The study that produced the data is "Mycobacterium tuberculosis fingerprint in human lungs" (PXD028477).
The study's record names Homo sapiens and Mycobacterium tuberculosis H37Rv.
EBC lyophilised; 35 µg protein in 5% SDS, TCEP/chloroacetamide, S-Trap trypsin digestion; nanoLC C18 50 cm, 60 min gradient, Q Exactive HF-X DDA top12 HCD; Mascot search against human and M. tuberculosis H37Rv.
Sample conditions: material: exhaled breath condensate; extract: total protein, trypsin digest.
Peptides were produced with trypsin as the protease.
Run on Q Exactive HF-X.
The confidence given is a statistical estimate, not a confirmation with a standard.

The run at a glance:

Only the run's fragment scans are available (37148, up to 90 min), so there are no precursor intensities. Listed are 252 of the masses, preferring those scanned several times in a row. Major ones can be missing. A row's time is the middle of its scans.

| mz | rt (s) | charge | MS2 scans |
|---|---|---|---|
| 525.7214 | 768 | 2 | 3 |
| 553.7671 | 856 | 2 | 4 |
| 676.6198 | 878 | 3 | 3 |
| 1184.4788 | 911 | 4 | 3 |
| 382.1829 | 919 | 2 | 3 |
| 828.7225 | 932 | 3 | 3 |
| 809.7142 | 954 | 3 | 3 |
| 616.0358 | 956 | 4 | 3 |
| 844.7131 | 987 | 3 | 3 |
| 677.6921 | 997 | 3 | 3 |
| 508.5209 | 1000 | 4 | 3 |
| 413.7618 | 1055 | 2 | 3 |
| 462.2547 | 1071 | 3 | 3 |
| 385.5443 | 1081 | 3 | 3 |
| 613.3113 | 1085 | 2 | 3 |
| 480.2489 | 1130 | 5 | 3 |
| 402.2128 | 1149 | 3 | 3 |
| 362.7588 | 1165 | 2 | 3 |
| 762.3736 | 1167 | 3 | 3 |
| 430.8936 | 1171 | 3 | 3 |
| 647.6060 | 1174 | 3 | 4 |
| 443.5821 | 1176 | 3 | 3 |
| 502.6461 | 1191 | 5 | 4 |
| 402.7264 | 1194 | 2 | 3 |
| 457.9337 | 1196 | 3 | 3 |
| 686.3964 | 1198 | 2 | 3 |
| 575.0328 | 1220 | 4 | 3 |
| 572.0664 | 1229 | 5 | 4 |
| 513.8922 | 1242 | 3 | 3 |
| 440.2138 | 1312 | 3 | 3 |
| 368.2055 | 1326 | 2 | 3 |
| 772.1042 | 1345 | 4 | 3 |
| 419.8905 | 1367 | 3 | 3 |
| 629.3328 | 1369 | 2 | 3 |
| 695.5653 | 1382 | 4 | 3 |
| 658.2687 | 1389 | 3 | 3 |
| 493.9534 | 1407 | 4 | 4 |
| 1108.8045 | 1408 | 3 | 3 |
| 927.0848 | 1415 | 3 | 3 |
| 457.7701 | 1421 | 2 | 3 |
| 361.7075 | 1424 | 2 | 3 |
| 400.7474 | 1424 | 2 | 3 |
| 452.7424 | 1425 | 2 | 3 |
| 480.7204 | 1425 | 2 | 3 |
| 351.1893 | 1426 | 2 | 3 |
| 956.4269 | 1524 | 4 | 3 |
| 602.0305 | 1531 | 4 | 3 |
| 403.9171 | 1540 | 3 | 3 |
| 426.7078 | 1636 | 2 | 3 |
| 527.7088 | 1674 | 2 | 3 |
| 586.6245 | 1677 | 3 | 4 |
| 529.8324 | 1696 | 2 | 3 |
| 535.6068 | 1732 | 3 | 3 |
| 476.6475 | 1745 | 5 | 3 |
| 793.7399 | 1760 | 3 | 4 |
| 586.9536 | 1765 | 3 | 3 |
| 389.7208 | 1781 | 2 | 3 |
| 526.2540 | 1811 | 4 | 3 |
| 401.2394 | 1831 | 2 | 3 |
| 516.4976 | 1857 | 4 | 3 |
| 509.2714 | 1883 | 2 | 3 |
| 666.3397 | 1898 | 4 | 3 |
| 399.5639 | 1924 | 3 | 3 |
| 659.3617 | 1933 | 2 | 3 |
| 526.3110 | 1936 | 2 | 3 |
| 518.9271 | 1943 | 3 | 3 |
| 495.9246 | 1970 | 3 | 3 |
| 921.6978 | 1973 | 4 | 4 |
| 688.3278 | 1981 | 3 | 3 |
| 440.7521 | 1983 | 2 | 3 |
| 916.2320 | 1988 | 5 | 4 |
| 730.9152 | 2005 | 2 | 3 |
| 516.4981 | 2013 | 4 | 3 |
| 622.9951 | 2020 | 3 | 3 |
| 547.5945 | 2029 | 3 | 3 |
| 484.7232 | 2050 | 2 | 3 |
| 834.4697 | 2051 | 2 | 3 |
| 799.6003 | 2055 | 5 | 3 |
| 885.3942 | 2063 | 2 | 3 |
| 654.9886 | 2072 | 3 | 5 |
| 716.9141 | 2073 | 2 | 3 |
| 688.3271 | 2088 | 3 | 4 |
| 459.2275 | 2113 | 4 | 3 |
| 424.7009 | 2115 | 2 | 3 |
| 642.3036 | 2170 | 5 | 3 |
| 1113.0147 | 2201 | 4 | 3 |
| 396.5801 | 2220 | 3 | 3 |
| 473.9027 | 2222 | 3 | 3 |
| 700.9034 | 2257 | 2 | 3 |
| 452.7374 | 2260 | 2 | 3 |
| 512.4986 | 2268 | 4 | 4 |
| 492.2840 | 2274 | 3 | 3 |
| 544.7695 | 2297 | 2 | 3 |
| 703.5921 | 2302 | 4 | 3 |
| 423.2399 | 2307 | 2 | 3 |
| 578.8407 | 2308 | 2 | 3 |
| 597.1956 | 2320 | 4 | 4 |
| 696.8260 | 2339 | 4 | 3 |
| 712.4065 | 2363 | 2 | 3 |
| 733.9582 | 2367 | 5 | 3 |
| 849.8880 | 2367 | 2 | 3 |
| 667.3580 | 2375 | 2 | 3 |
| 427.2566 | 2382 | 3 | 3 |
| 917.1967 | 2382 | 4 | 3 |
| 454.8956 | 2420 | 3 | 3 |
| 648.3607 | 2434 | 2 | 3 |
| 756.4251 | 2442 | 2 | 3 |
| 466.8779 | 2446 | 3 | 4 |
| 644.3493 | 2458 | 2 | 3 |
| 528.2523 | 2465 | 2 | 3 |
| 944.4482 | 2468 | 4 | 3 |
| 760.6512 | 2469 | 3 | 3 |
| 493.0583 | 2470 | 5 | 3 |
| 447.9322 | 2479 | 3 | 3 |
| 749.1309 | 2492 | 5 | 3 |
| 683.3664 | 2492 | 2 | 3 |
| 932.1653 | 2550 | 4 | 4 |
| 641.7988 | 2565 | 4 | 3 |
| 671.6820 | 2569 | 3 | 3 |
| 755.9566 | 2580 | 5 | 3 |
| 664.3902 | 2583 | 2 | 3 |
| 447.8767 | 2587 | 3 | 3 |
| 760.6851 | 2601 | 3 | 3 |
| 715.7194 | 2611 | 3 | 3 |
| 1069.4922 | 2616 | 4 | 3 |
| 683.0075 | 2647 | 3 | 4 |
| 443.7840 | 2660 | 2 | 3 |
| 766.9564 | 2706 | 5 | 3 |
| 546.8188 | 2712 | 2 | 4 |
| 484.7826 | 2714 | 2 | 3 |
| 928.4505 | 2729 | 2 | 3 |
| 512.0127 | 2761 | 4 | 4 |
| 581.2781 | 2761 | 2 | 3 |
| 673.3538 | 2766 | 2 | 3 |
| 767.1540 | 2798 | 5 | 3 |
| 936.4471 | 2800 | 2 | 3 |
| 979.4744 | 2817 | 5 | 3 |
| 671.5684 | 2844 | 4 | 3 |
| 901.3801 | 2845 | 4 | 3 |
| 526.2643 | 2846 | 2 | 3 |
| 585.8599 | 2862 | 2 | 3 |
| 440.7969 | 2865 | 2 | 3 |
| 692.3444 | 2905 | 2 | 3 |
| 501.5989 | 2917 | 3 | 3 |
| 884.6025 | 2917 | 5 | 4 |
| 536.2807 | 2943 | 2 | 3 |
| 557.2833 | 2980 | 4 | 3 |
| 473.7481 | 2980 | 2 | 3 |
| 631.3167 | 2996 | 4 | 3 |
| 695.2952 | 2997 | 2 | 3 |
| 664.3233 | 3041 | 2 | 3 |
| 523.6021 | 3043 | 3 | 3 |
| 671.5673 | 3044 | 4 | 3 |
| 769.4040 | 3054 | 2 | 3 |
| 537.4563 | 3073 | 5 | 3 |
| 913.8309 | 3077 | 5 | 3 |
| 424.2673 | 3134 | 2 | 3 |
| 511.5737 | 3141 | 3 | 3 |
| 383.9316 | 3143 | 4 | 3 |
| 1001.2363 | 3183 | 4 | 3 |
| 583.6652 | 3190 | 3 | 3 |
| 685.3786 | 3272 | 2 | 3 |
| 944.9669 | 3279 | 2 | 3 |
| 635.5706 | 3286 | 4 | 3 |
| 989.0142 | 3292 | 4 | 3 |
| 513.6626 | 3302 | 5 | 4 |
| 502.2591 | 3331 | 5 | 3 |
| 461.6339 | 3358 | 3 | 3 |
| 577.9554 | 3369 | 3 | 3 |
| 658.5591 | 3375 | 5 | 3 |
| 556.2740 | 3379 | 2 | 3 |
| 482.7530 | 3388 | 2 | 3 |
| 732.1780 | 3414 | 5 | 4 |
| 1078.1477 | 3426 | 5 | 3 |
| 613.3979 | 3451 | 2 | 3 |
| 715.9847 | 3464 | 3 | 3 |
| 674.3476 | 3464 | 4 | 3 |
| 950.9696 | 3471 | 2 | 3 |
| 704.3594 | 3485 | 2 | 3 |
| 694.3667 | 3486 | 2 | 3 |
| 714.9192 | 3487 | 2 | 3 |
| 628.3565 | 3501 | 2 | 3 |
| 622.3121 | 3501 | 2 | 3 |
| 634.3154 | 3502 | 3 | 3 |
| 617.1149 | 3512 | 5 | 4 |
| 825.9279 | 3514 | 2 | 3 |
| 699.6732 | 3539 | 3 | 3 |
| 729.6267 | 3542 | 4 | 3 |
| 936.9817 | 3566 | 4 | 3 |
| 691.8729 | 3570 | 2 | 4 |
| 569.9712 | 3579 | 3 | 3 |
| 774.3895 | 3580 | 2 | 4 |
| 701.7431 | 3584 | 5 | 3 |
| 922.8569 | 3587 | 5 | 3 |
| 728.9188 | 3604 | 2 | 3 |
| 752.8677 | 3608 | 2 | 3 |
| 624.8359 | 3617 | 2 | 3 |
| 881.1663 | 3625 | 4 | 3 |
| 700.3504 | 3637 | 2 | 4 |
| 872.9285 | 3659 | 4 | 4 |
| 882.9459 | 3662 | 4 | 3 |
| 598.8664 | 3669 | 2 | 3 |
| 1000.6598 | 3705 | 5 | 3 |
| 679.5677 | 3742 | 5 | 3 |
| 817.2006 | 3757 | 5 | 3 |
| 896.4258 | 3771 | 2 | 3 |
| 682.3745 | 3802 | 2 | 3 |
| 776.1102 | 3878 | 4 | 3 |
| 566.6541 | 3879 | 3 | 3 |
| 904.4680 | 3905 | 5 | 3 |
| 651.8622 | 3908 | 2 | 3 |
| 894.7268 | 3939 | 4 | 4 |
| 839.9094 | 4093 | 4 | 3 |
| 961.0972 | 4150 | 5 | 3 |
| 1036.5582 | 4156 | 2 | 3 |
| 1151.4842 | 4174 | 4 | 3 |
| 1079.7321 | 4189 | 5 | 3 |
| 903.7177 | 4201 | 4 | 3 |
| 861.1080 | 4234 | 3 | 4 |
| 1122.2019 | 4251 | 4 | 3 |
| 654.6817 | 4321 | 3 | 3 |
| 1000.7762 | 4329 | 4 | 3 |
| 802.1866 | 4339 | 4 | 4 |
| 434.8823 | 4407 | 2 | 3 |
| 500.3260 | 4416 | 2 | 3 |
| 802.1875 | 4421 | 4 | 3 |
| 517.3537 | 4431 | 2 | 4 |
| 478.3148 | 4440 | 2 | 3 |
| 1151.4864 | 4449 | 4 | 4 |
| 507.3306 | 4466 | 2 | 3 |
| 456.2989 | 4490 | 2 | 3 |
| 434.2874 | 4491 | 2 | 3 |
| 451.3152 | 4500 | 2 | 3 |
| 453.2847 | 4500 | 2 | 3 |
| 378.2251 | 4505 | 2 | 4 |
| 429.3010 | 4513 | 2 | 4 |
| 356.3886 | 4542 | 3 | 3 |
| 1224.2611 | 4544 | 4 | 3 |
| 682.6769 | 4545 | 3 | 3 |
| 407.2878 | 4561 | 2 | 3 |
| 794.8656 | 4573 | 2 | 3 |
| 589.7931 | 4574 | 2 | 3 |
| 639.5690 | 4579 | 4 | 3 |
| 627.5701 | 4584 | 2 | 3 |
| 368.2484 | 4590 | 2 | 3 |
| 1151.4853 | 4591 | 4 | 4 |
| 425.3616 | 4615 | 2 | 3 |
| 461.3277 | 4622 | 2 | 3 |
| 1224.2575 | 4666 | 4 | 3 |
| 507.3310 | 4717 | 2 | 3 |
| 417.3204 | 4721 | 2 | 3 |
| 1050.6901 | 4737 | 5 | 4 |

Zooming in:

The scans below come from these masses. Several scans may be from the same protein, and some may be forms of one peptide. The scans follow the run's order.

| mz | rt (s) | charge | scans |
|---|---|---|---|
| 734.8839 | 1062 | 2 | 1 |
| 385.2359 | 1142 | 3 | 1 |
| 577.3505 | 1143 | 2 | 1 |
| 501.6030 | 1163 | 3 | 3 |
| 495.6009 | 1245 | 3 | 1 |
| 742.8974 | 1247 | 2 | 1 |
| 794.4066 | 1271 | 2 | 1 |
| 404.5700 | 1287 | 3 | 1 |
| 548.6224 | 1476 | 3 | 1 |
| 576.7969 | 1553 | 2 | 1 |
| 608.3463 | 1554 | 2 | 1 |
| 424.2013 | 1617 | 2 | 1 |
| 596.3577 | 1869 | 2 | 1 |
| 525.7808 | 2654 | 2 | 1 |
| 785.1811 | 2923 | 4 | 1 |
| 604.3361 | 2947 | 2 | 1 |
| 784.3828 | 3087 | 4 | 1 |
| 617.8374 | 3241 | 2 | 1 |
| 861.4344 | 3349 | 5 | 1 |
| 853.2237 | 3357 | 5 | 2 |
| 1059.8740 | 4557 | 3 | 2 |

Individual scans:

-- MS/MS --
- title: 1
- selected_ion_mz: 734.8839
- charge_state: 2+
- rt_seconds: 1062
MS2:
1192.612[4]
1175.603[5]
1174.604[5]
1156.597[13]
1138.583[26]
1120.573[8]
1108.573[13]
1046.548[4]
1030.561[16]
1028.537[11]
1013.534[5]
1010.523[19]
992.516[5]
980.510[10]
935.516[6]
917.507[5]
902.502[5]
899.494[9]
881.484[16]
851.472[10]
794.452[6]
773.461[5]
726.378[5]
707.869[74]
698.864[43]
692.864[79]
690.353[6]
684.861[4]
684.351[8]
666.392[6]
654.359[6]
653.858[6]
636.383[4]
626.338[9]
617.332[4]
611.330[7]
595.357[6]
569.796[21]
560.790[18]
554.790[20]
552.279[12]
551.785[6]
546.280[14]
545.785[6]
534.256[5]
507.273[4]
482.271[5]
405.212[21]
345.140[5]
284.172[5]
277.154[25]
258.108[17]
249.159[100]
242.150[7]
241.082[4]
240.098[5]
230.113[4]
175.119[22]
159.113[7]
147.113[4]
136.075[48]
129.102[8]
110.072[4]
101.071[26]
Ranking:
1. YIQESQALAK(hex)R (about even)
Peak identities: y1 = 175.119, y7 = 935.516, y9 = 1192.612, b2 = 277.154, b3 = 405.212, b4 = 534.256, y7-H2O = 917.507, y8-H2O = 1046.548, y9-H2O = 1174.604, a2 = 249.159, parent-NH3++ = 726.378, int. QES = 345.140, immonium Q = 101.071, immonium Y = 136.075, y9-H2O M+1 = 1175.603

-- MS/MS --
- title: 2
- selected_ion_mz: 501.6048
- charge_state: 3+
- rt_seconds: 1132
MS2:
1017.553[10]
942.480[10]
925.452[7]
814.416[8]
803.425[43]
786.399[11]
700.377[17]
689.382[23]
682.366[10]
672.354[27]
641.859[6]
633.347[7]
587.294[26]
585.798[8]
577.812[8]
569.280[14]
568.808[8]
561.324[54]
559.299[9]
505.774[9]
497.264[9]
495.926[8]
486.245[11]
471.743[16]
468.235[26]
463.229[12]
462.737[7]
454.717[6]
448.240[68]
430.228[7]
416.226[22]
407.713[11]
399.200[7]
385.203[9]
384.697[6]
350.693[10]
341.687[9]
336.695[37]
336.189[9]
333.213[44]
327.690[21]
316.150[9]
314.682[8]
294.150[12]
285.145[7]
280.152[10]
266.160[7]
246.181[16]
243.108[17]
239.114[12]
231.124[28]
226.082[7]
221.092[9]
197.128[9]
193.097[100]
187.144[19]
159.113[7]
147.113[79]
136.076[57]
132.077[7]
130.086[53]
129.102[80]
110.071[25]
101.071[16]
Ranking:
1. GYKHTLNQIDSVK (almost certain)
Peak identities: y1 = 147.113, y2 = 246.181, y3 = 333.213, y4 = 448.240, y5 = 561.324, y6 = 689.382, y7 = 803.425, y9 = 1017.553, y10++ = 577.812, y11++ = 641.859, b2 = 221.092, b4 = 486.245, b5 = 587.294, b5++ = 294.150, b6 = 700.377, b6++ = 350.693, b7 = 814.416, b7++ = 407.713, b8 = 942.480, b8++ = 471.743, b10++ = 585.798, y1-H2O = 129.102, y1-NH3 = 130.086, y4-H2O = 430.228, y6-NH3 = 672.354, y6-H2O++ = 336.189, y7-NH3 = 786.399, y10-H2O++ = 568.808, y11-NH3++ = 633.347, b4-H2O = 468.235, b5-H2O = 569.280, b5-H2O++ = 285.145, b6-H2O = 682.366, b6-H2O++ = 341.687, b7-NH3++ = 399.200, b8-NH3 = 925.452, b8-H2O++ = 462.737, b8-NH3++ = 463.229, a2 = 193.097, a5 = 559.299, parent-NH3+++ = 495.926, int. HT = 239.114, int. NQ = 243.108, int. KH = 266.160, int. IDS = 316.150, immonium Q = 101.071, immonium H = 110.071, immonium Y = 136.076

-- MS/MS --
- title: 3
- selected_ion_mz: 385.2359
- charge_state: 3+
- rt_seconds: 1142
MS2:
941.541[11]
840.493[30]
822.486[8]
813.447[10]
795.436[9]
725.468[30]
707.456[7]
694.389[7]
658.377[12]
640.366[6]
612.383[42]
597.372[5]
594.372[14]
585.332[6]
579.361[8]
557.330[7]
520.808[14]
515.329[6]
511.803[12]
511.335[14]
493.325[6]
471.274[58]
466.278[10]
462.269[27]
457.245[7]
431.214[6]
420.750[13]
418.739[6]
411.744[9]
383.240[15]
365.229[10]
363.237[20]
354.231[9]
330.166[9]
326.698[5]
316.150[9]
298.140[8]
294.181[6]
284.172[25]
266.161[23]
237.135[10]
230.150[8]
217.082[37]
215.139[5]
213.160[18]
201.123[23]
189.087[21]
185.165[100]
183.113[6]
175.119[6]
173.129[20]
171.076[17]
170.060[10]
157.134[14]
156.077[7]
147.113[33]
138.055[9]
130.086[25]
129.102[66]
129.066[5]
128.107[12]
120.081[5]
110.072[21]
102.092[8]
Ranking:
1. LVTDLTKVHK (almost certain)
Peak identities: y1 = 147.113, y2 = 284.172, y3 = 383.240, y4 = 511.335, y5 = 612.383, y6 = 725.468, y6++ = 363.237, y7 = 840.493, y7++ = 420.750, y8 = 941.541, y8++ = 471.274, y9++ = 520.808, b2 = 213.160, y1-H2O = 129.102, y1-NH3 = 130.086, y2-H2O = 266.161, y3-H2O = 365.229, y4-H2O = 493.325, y5-H2O = 594.372, y6-H2O = 707.456, y6-H2O++ = 354.231, y7-H2O = 822.486, y7-H2O++ = 411.744, y8-H2O++ = 462.269, y9-H2O++ = 511.803, a2 = 185.165, int. VT-CO = 173.129, int. VT-H2O = 183.113, int. TD-CO = 189.087, int. VT = 201.123, int. LT = 215.139, int. TD = 217.082, int. TK = 230.150, int. VH = 237.135, int. VTD-H2O = 298.140, int. VTD = 316.150, int. TDL = 330.166, int. TDLT = 431.214, int. TKVH = 466.278, immonium H = 110.072

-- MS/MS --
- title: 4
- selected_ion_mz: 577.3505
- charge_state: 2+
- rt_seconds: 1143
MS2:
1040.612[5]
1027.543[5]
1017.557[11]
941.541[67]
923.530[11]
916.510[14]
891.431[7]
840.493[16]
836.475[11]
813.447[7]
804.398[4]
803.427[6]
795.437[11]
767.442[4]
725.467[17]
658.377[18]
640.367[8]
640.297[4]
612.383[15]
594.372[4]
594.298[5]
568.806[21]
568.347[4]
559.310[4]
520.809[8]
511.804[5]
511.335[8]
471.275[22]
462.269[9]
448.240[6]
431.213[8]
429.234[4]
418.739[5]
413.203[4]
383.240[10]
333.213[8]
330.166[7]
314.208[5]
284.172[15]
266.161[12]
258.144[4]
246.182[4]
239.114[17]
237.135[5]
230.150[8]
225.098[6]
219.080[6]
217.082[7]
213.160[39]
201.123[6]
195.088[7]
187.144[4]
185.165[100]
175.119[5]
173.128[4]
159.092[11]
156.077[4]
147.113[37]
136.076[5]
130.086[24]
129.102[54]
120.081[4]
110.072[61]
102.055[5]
The same neutral mass as scan 3, at another charge and at about the same time. Shared peaks include that scan's y3, y4, y5, y6, y7, y8, y8++ and y9++.
Ranking:
1. LVTDLTKVHK (almost certain)
Peak identities: y1 = 147.113, y2 = 284.172, y3 = 383.240, y4 = 511.335, y5 = 612.383, y6 = 725.467, y7 = 840.493, y8 = 941.541, y8++ = 471.275, y9 = 1040.612, y9++ = 520.809, b2 = 213.160, b3 = 314.208, b4 = 429.234, y1-H2O = 129.102, y1-NH3 = 130.086, y2-H2O = 266.161, y5-H2O = 594.372, y8-H2O = 923.530, y8-H2O++ = 462.269, y9-H2O++ = 511.804, a2 = 185.165, parent-H2O++ = 568.347, int. VT-CO = 173.128, int. VT = 201.123, int. TD = 217.082, int. TK = 230.150, int. VH = 237.135, int. TDL = 330.166, int. TDLT = 431.213, immonium H = 110.072
Likely co-fragmented peptide: HTLNQIDSVK (2+, m/z 577.81): b2 = 239.114, y2 = 246.182, y3 = 333.213, y4 = 448.240, b5 = 594.298, y7 = 803.427, y8 = 916.510, y9 = 1017.557

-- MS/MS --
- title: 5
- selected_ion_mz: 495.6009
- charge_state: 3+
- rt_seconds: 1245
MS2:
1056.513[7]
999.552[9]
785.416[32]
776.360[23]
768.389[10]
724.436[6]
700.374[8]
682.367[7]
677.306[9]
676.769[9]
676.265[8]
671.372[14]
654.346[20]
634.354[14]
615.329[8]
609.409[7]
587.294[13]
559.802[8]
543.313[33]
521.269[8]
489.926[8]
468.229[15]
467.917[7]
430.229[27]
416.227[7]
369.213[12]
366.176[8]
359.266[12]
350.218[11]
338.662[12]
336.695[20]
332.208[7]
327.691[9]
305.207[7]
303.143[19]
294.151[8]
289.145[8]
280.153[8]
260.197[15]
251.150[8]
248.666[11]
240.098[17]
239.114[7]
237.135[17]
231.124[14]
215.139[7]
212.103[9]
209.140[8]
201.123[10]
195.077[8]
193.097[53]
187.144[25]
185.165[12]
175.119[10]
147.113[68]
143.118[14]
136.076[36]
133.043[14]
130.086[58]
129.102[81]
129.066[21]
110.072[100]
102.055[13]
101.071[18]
Compared with scan 2, the neutral mass is about 18.01 Da lighter. Shared peaks include that scan's b5, b5++, b6 and y1. Shifted by that mass: that scan's y4 to 430.229, y5 to 543.313, y6 to 671.372, y7 to 785.416, y9 to 999.552.
Ranking:
1. GYKHTLNQID(-h2o)SVK (about even)
2. GYKHTLNQIDS(-h2o)VK (less likely)
The site of the modification is ambiguous.
Peak identities, assuming the first: y1 = 147.113, y4 = 430.229, y5 = 543.313, y6 = 671.372, y7 = 785.416, y9 = 999.552, b5 = 587.294, b5++ = 294.151, b6 = 700.374, y1-H2O = 129.102, y1-NH3 = 130.086, y6-NH3 = 654.346, y7-NH3 = 768.389, y10-H2O++ = 559.802, b6-H2O = 682.367, a2 = 193.097, parent-NH3+++ = 489.926, int. TL-CO = 187.144, int. TL = 215.139, int. HT = 239.114, immonium Q = 101.071, immonium H = 110.072, immonium Y = 136.076

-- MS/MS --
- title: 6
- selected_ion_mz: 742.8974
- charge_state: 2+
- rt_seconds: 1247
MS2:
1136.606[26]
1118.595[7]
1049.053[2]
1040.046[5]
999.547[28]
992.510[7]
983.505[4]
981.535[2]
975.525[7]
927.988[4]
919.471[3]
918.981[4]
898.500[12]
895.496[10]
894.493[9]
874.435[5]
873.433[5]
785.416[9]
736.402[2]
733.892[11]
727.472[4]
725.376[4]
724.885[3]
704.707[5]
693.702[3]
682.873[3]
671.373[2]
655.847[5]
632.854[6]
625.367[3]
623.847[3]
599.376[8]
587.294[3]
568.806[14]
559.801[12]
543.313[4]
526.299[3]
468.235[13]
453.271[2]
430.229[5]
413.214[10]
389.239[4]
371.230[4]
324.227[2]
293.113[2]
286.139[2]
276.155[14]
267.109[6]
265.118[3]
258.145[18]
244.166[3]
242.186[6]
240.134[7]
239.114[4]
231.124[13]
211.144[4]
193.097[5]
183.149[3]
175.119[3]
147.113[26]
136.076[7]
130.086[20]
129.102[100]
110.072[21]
Relative to scan 2, the neutral mass is about 18.01 Da lighter. The peaks in common include scan 2's b5 and y1. Shifted by that mass: that scan's y4 to 430.229, y5 to 543.313, y6 to 671.373, y7 to 785.416, y9 to 999.547.
Ranking:
1. GYKHTLNQID(-h2o)SVK (about even)
2. GYKHTLNQIDS(-h2o)VK (less likely)
The site of the modification is ambiguous.
Peak identities, assuming the first: y1 = 147.113, y4 = 430.229, y5 = 543.313, y6 = 671.373, y7 = 785.416, y8 = 898.500, y9 = 999.547, y10 = 1136.606, y10++ = 568.806, y11++ = 632.854, b5 = 587.294, y1-H2O = 129.102, y1-NH3 = 130.086, y9-H2O = 981.535, y10-H2O = 1118.595, y10-H2O++ = 559.801, y11-H2O++ = 623.847, b4-H2O = 468.235, a2 = 193.097, parent-H2O++ = 733.892, int. HT = 239.114, immonium H = 110.072, immonium Y = 136.076

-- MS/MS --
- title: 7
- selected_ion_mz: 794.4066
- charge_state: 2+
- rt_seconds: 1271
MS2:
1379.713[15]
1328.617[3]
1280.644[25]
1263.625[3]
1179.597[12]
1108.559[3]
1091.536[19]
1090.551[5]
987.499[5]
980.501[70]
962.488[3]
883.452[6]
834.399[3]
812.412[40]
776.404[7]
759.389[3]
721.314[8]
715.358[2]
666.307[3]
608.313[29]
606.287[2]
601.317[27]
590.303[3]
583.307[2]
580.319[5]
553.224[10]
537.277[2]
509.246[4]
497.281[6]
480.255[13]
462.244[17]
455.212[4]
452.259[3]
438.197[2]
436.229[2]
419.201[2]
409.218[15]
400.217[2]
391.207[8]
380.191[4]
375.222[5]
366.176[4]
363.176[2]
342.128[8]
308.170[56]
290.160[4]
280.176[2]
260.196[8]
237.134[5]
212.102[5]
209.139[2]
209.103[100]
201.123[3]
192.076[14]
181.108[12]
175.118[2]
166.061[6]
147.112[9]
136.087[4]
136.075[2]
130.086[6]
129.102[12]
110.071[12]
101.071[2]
Ranking:
1. AHVTAQPAPNPEDLK (almost certain)
Peak identities: y1 = 147.112, y2 = 260.196, y3 = 375.222, y5 = 601.317, y6 = 715.358, y7 = 812.412, y8 = 883.452, y9 = 980.501, y10 = 1108.559, y11 = 1179.597, y11++ = 590.303, y12 = 1280.644, y13 = 1379.713, b2 = 209.103, b3 = 308.170, b4 = 409.218, b5 = 480.255, b6 = 608.313, b8 = 776.404, b10 = 987.499, b13 = 1328.617, y1-H2O = 129.102, y1-NH3 = 130.086, y5-H2O = 583.307, y9-H2O = 962.488, y10-H2O = 1090.551, y10-NH3 = 1091.536, y12-NH3 = 1263.625, b3-H2O = 290.160, b4-H2O = 391.207, b5-H2O = 462.244, b8-NH3++ = 380.191, a2 = 181.108, a3 = 280.176, a5 = 452.259, a6 = 580.319, int. VT = 201.123, int. HV-CO = 209.139, int. PN = 212.102, int. HV = 237.134, int. PED = 342.128, int. VTAQ = 400.217, int. PNPE = 438.197, int. PEDL = 455.212, int. PNPED = 553.224, int. PAPNPE = 606.287, int. PNPEDL = 666.307, immonium Q = 101.071, immonium H = 110.071

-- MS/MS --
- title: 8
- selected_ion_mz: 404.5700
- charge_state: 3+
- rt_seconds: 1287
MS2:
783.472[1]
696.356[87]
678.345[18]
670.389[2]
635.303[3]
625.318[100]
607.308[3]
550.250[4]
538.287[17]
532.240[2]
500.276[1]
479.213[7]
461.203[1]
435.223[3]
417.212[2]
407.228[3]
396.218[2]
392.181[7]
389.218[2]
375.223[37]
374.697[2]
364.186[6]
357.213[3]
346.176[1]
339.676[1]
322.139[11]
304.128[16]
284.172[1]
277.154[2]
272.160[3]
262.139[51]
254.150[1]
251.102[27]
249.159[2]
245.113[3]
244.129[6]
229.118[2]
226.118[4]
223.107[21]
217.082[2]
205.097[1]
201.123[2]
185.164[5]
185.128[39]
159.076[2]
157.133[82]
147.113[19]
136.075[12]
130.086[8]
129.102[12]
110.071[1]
Ranking:
1. LVTDLTK(cm)VHK (about even)
Peak identities: y1 = 147.113, y2 = 284.172, y5 = 670.389, y6 = 783.472, y8++ = 500.276, y1-H2O = 129.102, y1-NH3 = 130.086, a2 = 185.164, immonium H = 110.071

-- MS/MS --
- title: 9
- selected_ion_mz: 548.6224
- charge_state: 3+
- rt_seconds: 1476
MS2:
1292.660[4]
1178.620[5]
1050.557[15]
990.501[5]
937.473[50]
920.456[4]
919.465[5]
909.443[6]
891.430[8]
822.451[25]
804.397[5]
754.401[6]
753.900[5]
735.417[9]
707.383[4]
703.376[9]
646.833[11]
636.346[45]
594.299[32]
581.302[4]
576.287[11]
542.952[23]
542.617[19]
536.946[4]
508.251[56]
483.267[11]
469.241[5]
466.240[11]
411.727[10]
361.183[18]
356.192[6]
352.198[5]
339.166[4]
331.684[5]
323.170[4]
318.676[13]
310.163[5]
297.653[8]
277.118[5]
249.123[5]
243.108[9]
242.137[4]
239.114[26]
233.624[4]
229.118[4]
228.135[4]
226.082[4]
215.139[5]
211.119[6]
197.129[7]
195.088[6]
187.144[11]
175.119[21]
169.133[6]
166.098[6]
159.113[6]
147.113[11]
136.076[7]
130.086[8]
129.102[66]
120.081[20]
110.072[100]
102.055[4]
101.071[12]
Ranking:
1. VSYLPFTEAFDRAK (about even)
Peak identities: y1 = 147.113, y5 = 636.346, y5++ = 318.676, y8++ = 469.241, b6 = 707.383, b8 = 937.473, y1-H2O = 129.102, y1-NH3 = 130.086, y5-NH3++ = 310.163, y8-NH3 = 920.456, b8-H2O = 919.465, b9-H2O = 990.501, a2 = 159.113, parent-H2O+++ = 542.617, parent-NH3+++ = 542.952, immonium E = 102.055, immonium F = 120.081, immonium Y = 136.076

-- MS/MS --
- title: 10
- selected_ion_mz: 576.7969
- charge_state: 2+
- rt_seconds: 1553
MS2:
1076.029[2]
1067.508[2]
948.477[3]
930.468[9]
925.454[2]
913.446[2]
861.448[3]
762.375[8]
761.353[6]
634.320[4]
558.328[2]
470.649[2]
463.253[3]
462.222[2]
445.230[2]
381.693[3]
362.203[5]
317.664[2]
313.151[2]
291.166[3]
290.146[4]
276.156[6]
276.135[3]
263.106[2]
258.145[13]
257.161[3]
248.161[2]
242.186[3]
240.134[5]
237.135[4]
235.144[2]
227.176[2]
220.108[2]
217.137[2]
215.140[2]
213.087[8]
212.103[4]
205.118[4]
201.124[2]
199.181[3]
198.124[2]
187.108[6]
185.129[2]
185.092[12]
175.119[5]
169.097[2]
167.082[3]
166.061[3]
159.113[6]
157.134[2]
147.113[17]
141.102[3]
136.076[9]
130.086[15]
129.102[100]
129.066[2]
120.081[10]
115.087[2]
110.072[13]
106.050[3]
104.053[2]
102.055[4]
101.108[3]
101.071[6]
Ranking:
1. KTEQFQVSVS (more likely than not)
Peak identities: y1 = 106.050, y2 = 205.118, b5 = 634.320, b5++ = 317.664, b6 = 762.375, b6++ = 381.693, b7 = 861.448, b8 = 948.477, y2-H2O = 187.108, b8-H2O = 930.468, a1 = 101.108, immonium Q = 101.071, immonium E = 102.055, immonium F = 120.081

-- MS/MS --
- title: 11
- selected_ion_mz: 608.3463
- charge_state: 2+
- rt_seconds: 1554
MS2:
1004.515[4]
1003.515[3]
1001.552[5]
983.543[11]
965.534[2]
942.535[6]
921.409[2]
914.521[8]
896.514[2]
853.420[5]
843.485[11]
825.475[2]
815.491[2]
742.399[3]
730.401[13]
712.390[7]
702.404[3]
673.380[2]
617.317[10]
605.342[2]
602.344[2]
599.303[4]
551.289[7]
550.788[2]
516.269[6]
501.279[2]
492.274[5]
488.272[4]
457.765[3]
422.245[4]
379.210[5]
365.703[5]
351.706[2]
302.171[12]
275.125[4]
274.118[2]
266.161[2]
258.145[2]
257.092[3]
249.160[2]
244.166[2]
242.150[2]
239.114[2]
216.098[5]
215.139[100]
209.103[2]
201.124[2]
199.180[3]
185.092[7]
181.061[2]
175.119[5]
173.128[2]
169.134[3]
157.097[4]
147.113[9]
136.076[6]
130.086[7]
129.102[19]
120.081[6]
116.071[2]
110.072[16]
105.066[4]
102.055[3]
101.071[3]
Ranking:
1. IQHHTLLASPV (almost certain)
Peak identities: y2 = 215.139, y3 = 302.171, b2 = 242.150, b3 = 379.210, b4 = 516.269, b5 = 617.317, b6 = 730.401, b6++ = 365.703, b7 = 843.485, b7++ = 422.245, b8 = 914.521, b8++ = 457.765, b9 = 1001.552, b9++ = 501.279, b5-H2O = 599.303, b6-H2O = 712.390, b7-H2O = 825.475, b8-H2O = 896.514, b9-H2O = 983.543, b9-H2O++ = 492.274, a4 = 488.272, a6 = 702.404, a7 = 815.491, int. SP-CO = 157.097, int. SP = 185.092, int. HT = 239.114, int. HH = 275.125, immonium Q = 101.071, immonium H = 110.072

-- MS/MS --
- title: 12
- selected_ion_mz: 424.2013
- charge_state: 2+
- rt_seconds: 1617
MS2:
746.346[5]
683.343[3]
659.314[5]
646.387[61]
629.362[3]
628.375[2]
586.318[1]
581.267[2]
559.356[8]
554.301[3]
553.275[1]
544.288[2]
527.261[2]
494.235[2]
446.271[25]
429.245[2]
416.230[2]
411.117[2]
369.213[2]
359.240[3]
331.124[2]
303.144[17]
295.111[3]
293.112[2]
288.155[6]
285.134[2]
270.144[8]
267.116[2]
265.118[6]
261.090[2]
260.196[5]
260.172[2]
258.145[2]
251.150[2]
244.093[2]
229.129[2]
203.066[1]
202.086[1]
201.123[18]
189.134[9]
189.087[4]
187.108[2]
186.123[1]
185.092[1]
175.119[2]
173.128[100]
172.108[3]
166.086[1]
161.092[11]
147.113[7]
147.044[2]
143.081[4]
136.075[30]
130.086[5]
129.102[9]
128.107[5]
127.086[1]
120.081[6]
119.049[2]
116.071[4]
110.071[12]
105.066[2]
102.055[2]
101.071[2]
Ranking:
1. TSDQIHF (highly likely)
Peak identities: y1 = 166.086, y2 = 303.144, y3 = 416.230, y4 = 544.288, y5 = 659.314, y6 = 746.346, b2 = 189.087, y2-H2O = 285.134, y4-NH3 = 527.261, a2 = 161.092, immonium Q = 101.071, immonium H = 110.071, immonium F = 120.081

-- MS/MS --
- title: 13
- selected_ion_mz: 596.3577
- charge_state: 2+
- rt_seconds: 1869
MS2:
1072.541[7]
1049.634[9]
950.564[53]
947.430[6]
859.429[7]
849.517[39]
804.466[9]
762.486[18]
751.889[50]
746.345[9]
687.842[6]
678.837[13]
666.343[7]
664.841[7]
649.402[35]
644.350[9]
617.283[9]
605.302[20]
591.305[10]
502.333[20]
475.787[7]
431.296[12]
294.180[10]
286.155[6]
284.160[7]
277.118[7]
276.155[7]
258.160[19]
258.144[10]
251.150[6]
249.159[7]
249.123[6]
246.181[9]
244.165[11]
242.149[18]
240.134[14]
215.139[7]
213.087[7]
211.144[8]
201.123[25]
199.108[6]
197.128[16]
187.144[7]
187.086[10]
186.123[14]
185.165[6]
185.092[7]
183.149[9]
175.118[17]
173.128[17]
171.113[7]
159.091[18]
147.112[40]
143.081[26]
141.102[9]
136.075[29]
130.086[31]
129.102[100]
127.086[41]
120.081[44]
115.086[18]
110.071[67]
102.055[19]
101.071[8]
Ranking:
1. AAVTSLFAK(cam)VK (highly likely)
Peak identities: y1 = 147.112, y2 = 246.181, y3 = 431.296, y4 = 502.333, y5 = 649.402, y6 = 762.486, y7 = 849.517, y8 = 950.564, y8++ = 475.787, y9 = 1049.634, b2 = 143.081, b3 = 242.149, y1-H2O = 129.102, y1-NH3 = 130.086, a2 = 115.086, immonium F = 120.081

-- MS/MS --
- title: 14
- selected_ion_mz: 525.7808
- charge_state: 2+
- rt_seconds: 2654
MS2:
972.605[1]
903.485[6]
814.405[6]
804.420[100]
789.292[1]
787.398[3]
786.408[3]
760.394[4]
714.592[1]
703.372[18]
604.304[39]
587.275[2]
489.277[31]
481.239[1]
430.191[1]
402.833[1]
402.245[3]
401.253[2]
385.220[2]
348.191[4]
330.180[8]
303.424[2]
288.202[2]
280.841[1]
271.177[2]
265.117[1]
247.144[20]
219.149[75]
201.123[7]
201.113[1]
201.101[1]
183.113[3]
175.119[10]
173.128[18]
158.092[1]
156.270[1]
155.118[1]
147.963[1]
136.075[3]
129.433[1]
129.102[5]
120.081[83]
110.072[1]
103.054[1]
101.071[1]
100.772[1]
Ranking:
1. FVTVDSNLR (almost certain)
Peak identities: y1 = 175.119, y2 = 288.202, y3 = 402.245, y4 = 489.277, y5 = 604.304, y6 = 703.372, y7 = 804.420, y8 = 903.485, b2 = 247.144, b3 = 348.191, y1-NH3 = 158.092, y2-NH3 = 271.177, y3-NH3 = 385.220, y5-NH3 = 587.275, y7-H2O = 786.408, y7-NH3 = 787.398, b3-H2O = 330.180, a2 = 219.149, int. VT-CO = 173.128, int. VT-H2O = 183.113, int. VT = 201.123, int. DSNL = 430.191, immonium F = 120.081

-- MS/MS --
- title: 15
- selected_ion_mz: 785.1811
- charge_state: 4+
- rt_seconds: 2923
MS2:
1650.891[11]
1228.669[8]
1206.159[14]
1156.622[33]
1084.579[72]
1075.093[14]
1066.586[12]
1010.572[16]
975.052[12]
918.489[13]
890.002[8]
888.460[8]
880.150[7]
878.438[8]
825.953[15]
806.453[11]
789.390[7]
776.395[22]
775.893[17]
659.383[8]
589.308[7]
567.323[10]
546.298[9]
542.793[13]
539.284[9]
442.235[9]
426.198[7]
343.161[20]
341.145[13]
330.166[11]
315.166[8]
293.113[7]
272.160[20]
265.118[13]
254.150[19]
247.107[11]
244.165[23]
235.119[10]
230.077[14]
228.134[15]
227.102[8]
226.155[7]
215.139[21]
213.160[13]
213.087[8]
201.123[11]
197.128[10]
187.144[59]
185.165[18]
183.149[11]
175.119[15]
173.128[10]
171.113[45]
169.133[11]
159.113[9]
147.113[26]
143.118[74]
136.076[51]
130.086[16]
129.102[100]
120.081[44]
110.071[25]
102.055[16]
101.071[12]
Ranking:
1. AVTLDGGLVYEAGLKPNNLKPVVAEFHGTK (almost certain)
Peak identities: y1 = 147.113, y5 = 589.308, y7 = 789.390, y8 = 888.460, y10 = 1084.579, y10++ = 542.793, y15 = 1650.891, y15++ = 825.953, y16++ = 890.002, y18++ = 975.052, y19++ = 1010.572, y20++ = 1075.093, y21++ = 1156.622, y22++ = 1206.159, y25+++ = 880.150, y26+++ = 918.489, b2 = 171.113, b3 = 272.160, y1-H2O = 129.102, y1-NH3 = 130.086, b3-H2O = 254.150, b6-H2O = 539.284, a2 = 143.118, a3 = 244.165, int. PV-CO = 169.133, int. VT-CO = 173.128, int. LV-CO = 185.165, int. TL-CO = 187.144, int. PV = 197.128, int. VT = 201.123, int. LV = 213.160, int. TL = 215.139, int. KP = 226.155, int. NL = 228.134, int. DGG = 230.077, int. YE-CO = 265.118, int. YE = 293.113, int. TLD = 330.166, int. LDGG = 343.161, int. PNNLK = 567.323, immonium E = 102.055, immonium H = 110.071, immonium F = 120.081, immonium Y = 136.076

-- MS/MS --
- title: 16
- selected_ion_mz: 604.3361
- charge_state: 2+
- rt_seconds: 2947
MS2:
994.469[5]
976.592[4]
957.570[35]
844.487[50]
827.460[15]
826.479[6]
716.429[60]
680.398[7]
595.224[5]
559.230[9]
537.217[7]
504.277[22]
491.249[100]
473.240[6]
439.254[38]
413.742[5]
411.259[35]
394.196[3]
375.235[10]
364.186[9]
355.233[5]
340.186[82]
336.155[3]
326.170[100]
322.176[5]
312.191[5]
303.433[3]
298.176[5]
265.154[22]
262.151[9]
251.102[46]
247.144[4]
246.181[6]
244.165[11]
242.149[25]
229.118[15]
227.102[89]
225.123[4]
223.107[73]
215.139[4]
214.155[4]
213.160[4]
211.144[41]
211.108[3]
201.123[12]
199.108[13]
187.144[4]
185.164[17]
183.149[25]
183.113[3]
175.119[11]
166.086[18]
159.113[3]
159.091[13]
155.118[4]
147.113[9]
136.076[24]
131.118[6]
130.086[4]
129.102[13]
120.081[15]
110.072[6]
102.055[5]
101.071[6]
Ranking:
1. SYLQLVEISR (almost certain)
Peak identities: y1 = 175.119, y2 = 262.151, y3 = 375.235, y4 = 504.277, y6 = 716.429, y7 = 844.487, y8 = 957.570, b2 = 251.102, b3 = 364.186, y7-H2O = 826.479, y7-NH3 = 827.460, y7-H2O++ = 413.742, a2 = 223.107, int. LQL = 355.233, immonium Q = 101.071, immonium E = 102.055, immonium Y = 136.076

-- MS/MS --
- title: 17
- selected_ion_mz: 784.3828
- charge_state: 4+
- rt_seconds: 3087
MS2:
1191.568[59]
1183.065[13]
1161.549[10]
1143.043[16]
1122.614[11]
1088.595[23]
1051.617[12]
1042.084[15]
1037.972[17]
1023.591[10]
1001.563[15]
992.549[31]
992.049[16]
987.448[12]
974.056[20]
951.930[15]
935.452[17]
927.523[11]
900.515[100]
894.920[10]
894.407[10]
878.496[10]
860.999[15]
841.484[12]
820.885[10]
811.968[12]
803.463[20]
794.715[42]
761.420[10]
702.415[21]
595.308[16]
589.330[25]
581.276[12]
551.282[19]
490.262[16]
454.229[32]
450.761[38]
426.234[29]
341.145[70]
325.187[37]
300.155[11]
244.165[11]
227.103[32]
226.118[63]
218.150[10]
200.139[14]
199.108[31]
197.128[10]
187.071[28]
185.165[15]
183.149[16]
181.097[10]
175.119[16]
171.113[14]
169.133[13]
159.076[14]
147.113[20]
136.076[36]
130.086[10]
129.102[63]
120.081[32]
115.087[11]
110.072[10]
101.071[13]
Ranking:
1. DAIPENLPPLTADFAEDKDVCKNYQEAK (highly likely)
Peak identities: y1 = 147.113, y2 = 218.150, y14++ = 820.885, y16++ = 951.930, y17++ = 987.448, y18++ = 1037.972, y20++ = 1143.043, y21++ = 1191.568, y21+++ = 794.715, b2 = 187.071, b3 = 300.155, y1-H2O = 129.102, y1-NH3 = 130.086, y2-H2O = 200.139, b22-H2O++ = 1183.065, a2 = 159.076, int. NLP = 325.187, int. PEN = 341.145, int. IPEN = 454.229, int. PENLP = 551.282, int. PPLTAD = 595.308, immonium Q = 101.071, immonium F = 120.081, immonium Y = 136.076

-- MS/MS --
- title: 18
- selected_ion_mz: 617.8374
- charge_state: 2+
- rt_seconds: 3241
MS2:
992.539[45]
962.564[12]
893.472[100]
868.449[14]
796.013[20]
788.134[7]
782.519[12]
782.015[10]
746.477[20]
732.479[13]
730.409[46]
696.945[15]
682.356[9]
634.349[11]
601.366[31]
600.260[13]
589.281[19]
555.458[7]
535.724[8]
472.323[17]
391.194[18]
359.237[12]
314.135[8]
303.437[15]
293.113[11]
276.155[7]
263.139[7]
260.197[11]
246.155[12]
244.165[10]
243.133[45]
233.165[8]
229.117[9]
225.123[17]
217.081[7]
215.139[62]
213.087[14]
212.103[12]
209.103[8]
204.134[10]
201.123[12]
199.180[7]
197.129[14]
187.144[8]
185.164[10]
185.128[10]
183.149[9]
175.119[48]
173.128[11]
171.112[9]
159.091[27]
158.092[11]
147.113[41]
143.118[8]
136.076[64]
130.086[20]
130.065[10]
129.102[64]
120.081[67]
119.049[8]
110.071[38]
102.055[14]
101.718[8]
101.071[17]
Ranking:
1. ELVYEELLAR (almost certain)
Peak identities: y1 = 175.119, y2 = 246.155, y3 = 359.237, y4 = 472.323, y5 = 601.366, y6 = 730.409, y7 = 893.472, y8 = 992.539, b2 = 243.133, y1-NH3 = 158.092, b2-H2O = 225.123, a1 = 102.055, a2 = 215.139, int. LA = 185.128, int. VY = 263.139, int. YE = 293.113, immonium Y = 136.076

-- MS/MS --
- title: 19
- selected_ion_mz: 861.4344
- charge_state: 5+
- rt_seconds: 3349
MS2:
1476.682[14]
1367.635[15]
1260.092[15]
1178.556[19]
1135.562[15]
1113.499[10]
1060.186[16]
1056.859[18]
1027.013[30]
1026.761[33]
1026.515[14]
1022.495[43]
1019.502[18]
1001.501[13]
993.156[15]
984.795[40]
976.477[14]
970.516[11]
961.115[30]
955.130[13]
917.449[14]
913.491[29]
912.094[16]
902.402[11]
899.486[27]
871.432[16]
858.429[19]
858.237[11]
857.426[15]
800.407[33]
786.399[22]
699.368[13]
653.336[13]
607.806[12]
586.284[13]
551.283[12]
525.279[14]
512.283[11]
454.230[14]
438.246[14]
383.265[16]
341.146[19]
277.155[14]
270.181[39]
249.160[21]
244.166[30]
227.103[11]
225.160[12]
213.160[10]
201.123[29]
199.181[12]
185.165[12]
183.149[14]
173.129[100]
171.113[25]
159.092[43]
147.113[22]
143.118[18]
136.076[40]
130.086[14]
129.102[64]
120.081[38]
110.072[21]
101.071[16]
Ranking:
1. TVGGKEDVIWELLNHAQEHFGKDK(cam)PDNFQLFQSPHGK (less likely)
2. TVGGKEDVIWELLNHAQEHFGK(cam)DKPDNFQLFQSPHGK (less likely)
3. TVGGKEDVIWELLNH(cam)AQEHFGKDKPDNFQLFQSPHGK (less likely)
4. TVGGKEDVIWELLNHAQEH(cam)FGKDKPDNFQLFQSPHGK (less likely)
The site of the modification is ambiguous.
Peak identities, assuming the first: y1 = 147.113, y4 = 438.246, y5 = 525.279, y6 = 653.336, y7 = 800.407, y8 = 913.491, y22+++ = 871.432, y24+++ = 955.130, y28+++ = 1135.562, b2 = 201.123, b8 = 786.399, b9 = 899.486, b11++ = 607.806, y1-H2O = 129.102, y1-NH3 = 130.086, b18-H2O++ = 1001.501, a2 = 173.129, immonium Q = 101.071, immonium H = 110.072, immonium F = 120.081, immonium W = 159.092

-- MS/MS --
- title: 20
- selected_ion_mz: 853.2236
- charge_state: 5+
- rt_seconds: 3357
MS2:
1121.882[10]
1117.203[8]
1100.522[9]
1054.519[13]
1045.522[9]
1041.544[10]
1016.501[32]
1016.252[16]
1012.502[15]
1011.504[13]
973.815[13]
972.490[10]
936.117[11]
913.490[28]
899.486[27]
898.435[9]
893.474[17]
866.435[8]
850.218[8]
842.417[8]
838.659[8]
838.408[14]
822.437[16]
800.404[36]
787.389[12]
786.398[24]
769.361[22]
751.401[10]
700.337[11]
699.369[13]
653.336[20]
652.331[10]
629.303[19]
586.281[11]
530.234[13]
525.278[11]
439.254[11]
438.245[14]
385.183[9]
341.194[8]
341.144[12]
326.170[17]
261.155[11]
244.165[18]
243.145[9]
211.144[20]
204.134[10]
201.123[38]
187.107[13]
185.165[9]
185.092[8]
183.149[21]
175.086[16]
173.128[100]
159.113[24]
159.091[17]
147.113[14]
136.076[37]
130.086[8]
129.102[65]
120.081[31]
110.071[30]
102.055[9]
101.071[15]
Ranking:
1. TVGGKEDVIW(ox)ELLNHAQEHFGKDKPDNFQLFQSPHGK (less likely)
2. TVGGKEDVIWELLNH(ox)AQEHFGKDKPDNFQLFQSPHGK (less likely)
3. TVGGKEDVIWELLNHAQEH(ox)FGKDKPDNFQLFQSPHGK (less likely)
The site of the modification is ambiguous.
Peak identities, assuming the first: y1 = 147.113, y2 = 204.134, y3 = 341.194, y4 = 438.245, y5 = 525.278, y6 = 653.336, y7 = 800.404, y8 = 913.490, y9 = 1041.544, y18++ = 1045.522, y24+++ = 936.117, y25+++ = 973.815, y26+++ = 1011.504, y27+++ = 1054.519, y28+++ = 1121.882, b2 = 201.123, b8 = 786.398, b9 = 899.486, b29+++ = 1117.203, y1-H2O = 129.102, y1-NH3 = 130.086, y2-NH3 = 187.107, y12-H2O++ = 700.337, a2 = 173.128, int. SP = 185.092, int. GGK = 243.145, immonium Q = 101.071, immonium E = 102.055, immonium H = 110.071, immonium F = 120.081, immonium W = 159.091

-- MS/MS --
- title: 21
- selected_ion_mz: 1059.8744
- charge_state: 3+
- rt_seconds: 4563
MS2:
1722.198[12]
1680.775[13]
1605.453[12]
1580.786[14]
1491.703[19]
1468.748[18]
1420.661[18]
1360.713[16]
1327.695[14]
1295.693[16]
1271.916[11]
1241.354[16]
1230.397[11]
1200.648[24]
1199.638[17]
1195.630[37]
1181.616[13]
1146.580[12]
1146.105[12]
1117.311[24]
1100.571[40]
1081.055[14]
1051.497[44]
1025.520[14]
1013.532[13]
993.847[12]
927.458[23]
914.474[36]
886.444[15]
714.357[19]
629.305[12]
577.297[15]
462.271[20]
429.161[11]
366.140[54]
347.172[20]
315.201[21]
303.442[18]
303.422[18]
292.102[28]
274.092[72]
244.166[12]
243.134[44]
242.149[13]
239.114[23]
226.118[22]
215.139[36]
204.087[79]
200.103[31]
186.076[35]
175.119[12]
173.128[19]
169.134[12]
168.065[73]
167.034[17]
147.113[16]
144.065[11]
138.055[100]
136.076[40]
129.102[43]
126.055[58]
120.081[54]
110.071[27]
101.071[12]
Ranking:
1. LESEETVVLEAHGGQGTIQVSVTVHDFPAK (highly likely)
Peak identities: y1 = 147.113, y3 = 315.201, y4 = 462.271, y5 = 577.297, y6 = 714.357, y8 = 914.474, y9 = 1013.532, y10 = 1100.571, y11 = 1199.638, y12 = 1327.695, y22++ = 1146.105, y23++ = 1195.630, y25++ = 1295.693, b2 = 243.134, y1-H2O = 129.102, y11-H2O = 1181.616, a2 = 215.139, immonium Q = 101.071, immonium H = 110.071, immonium F = 120.081, y11 M+1 = 1200.648

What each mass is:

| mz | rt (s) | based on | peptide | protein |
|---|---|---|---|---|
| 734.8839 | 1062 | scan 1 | YIQESQALAK(hex)R (only a guess) | - |
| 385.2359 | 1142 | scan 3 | LVTDLTKVHK | - |
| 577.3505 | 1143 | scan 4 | LVTDLTKVHK | - |
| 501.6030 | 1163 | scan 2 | GYKHTLNQIDSVK | - |
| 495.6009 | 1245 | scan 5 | GYKHTLNQID(-h2o)SVK (site uncertain) | - |
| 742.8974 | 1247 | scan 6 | GYKHTLNQID(-h2o)SVK (site uncertain) | - |
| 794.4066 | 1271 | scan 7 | AHVTAQPAPNPEDLK | - |
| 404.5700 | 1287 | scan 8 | LVTDLTK(cm)VHK (only a guess) | - |
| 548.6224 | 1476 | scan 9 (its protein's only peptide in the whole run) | VSYLPFTEAFDRAK (only a guess) | SELENON, if the peptide is right (rests on one peptide) |
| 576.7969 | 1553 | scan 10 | KTEQFQVSVS (uncertain) | - |
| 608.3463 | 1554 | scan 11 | IQHHTLLASPV | - |
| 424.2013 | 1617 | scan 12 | TSDQIHF | - |
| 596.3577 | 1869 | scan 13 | AAVTSLFAK(cam)VK | - |
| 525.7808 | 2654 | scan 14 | FVTVDSNLR | - |
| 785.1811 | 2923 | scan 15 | AVTLDGGLVYEAGLKPNNLKPVVAEFHGTK | - |
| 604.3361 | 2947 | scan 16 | SYLQLVEISR | - |
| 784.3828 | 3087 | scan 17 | DAIPENLPPLTADFAEDKDVCKNYQEAK | - |
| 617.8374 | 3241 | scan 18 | ELVYEELLAR | - |
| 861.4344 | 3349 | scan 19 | TVGGKEDVIWELLNHAQEHFGKDK(cam)PDNFQLFQSPHGK (only a guess) | - |
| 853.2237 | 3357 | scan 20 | TVGGKEDVIW(ox)ELLNHAQEHFGKDKPDNFQLFQSPHGK (only a guess) | - |
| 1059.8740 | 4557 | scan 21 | LESEETVVLEAHGGQGTIQVSVTVHDFPAK | - |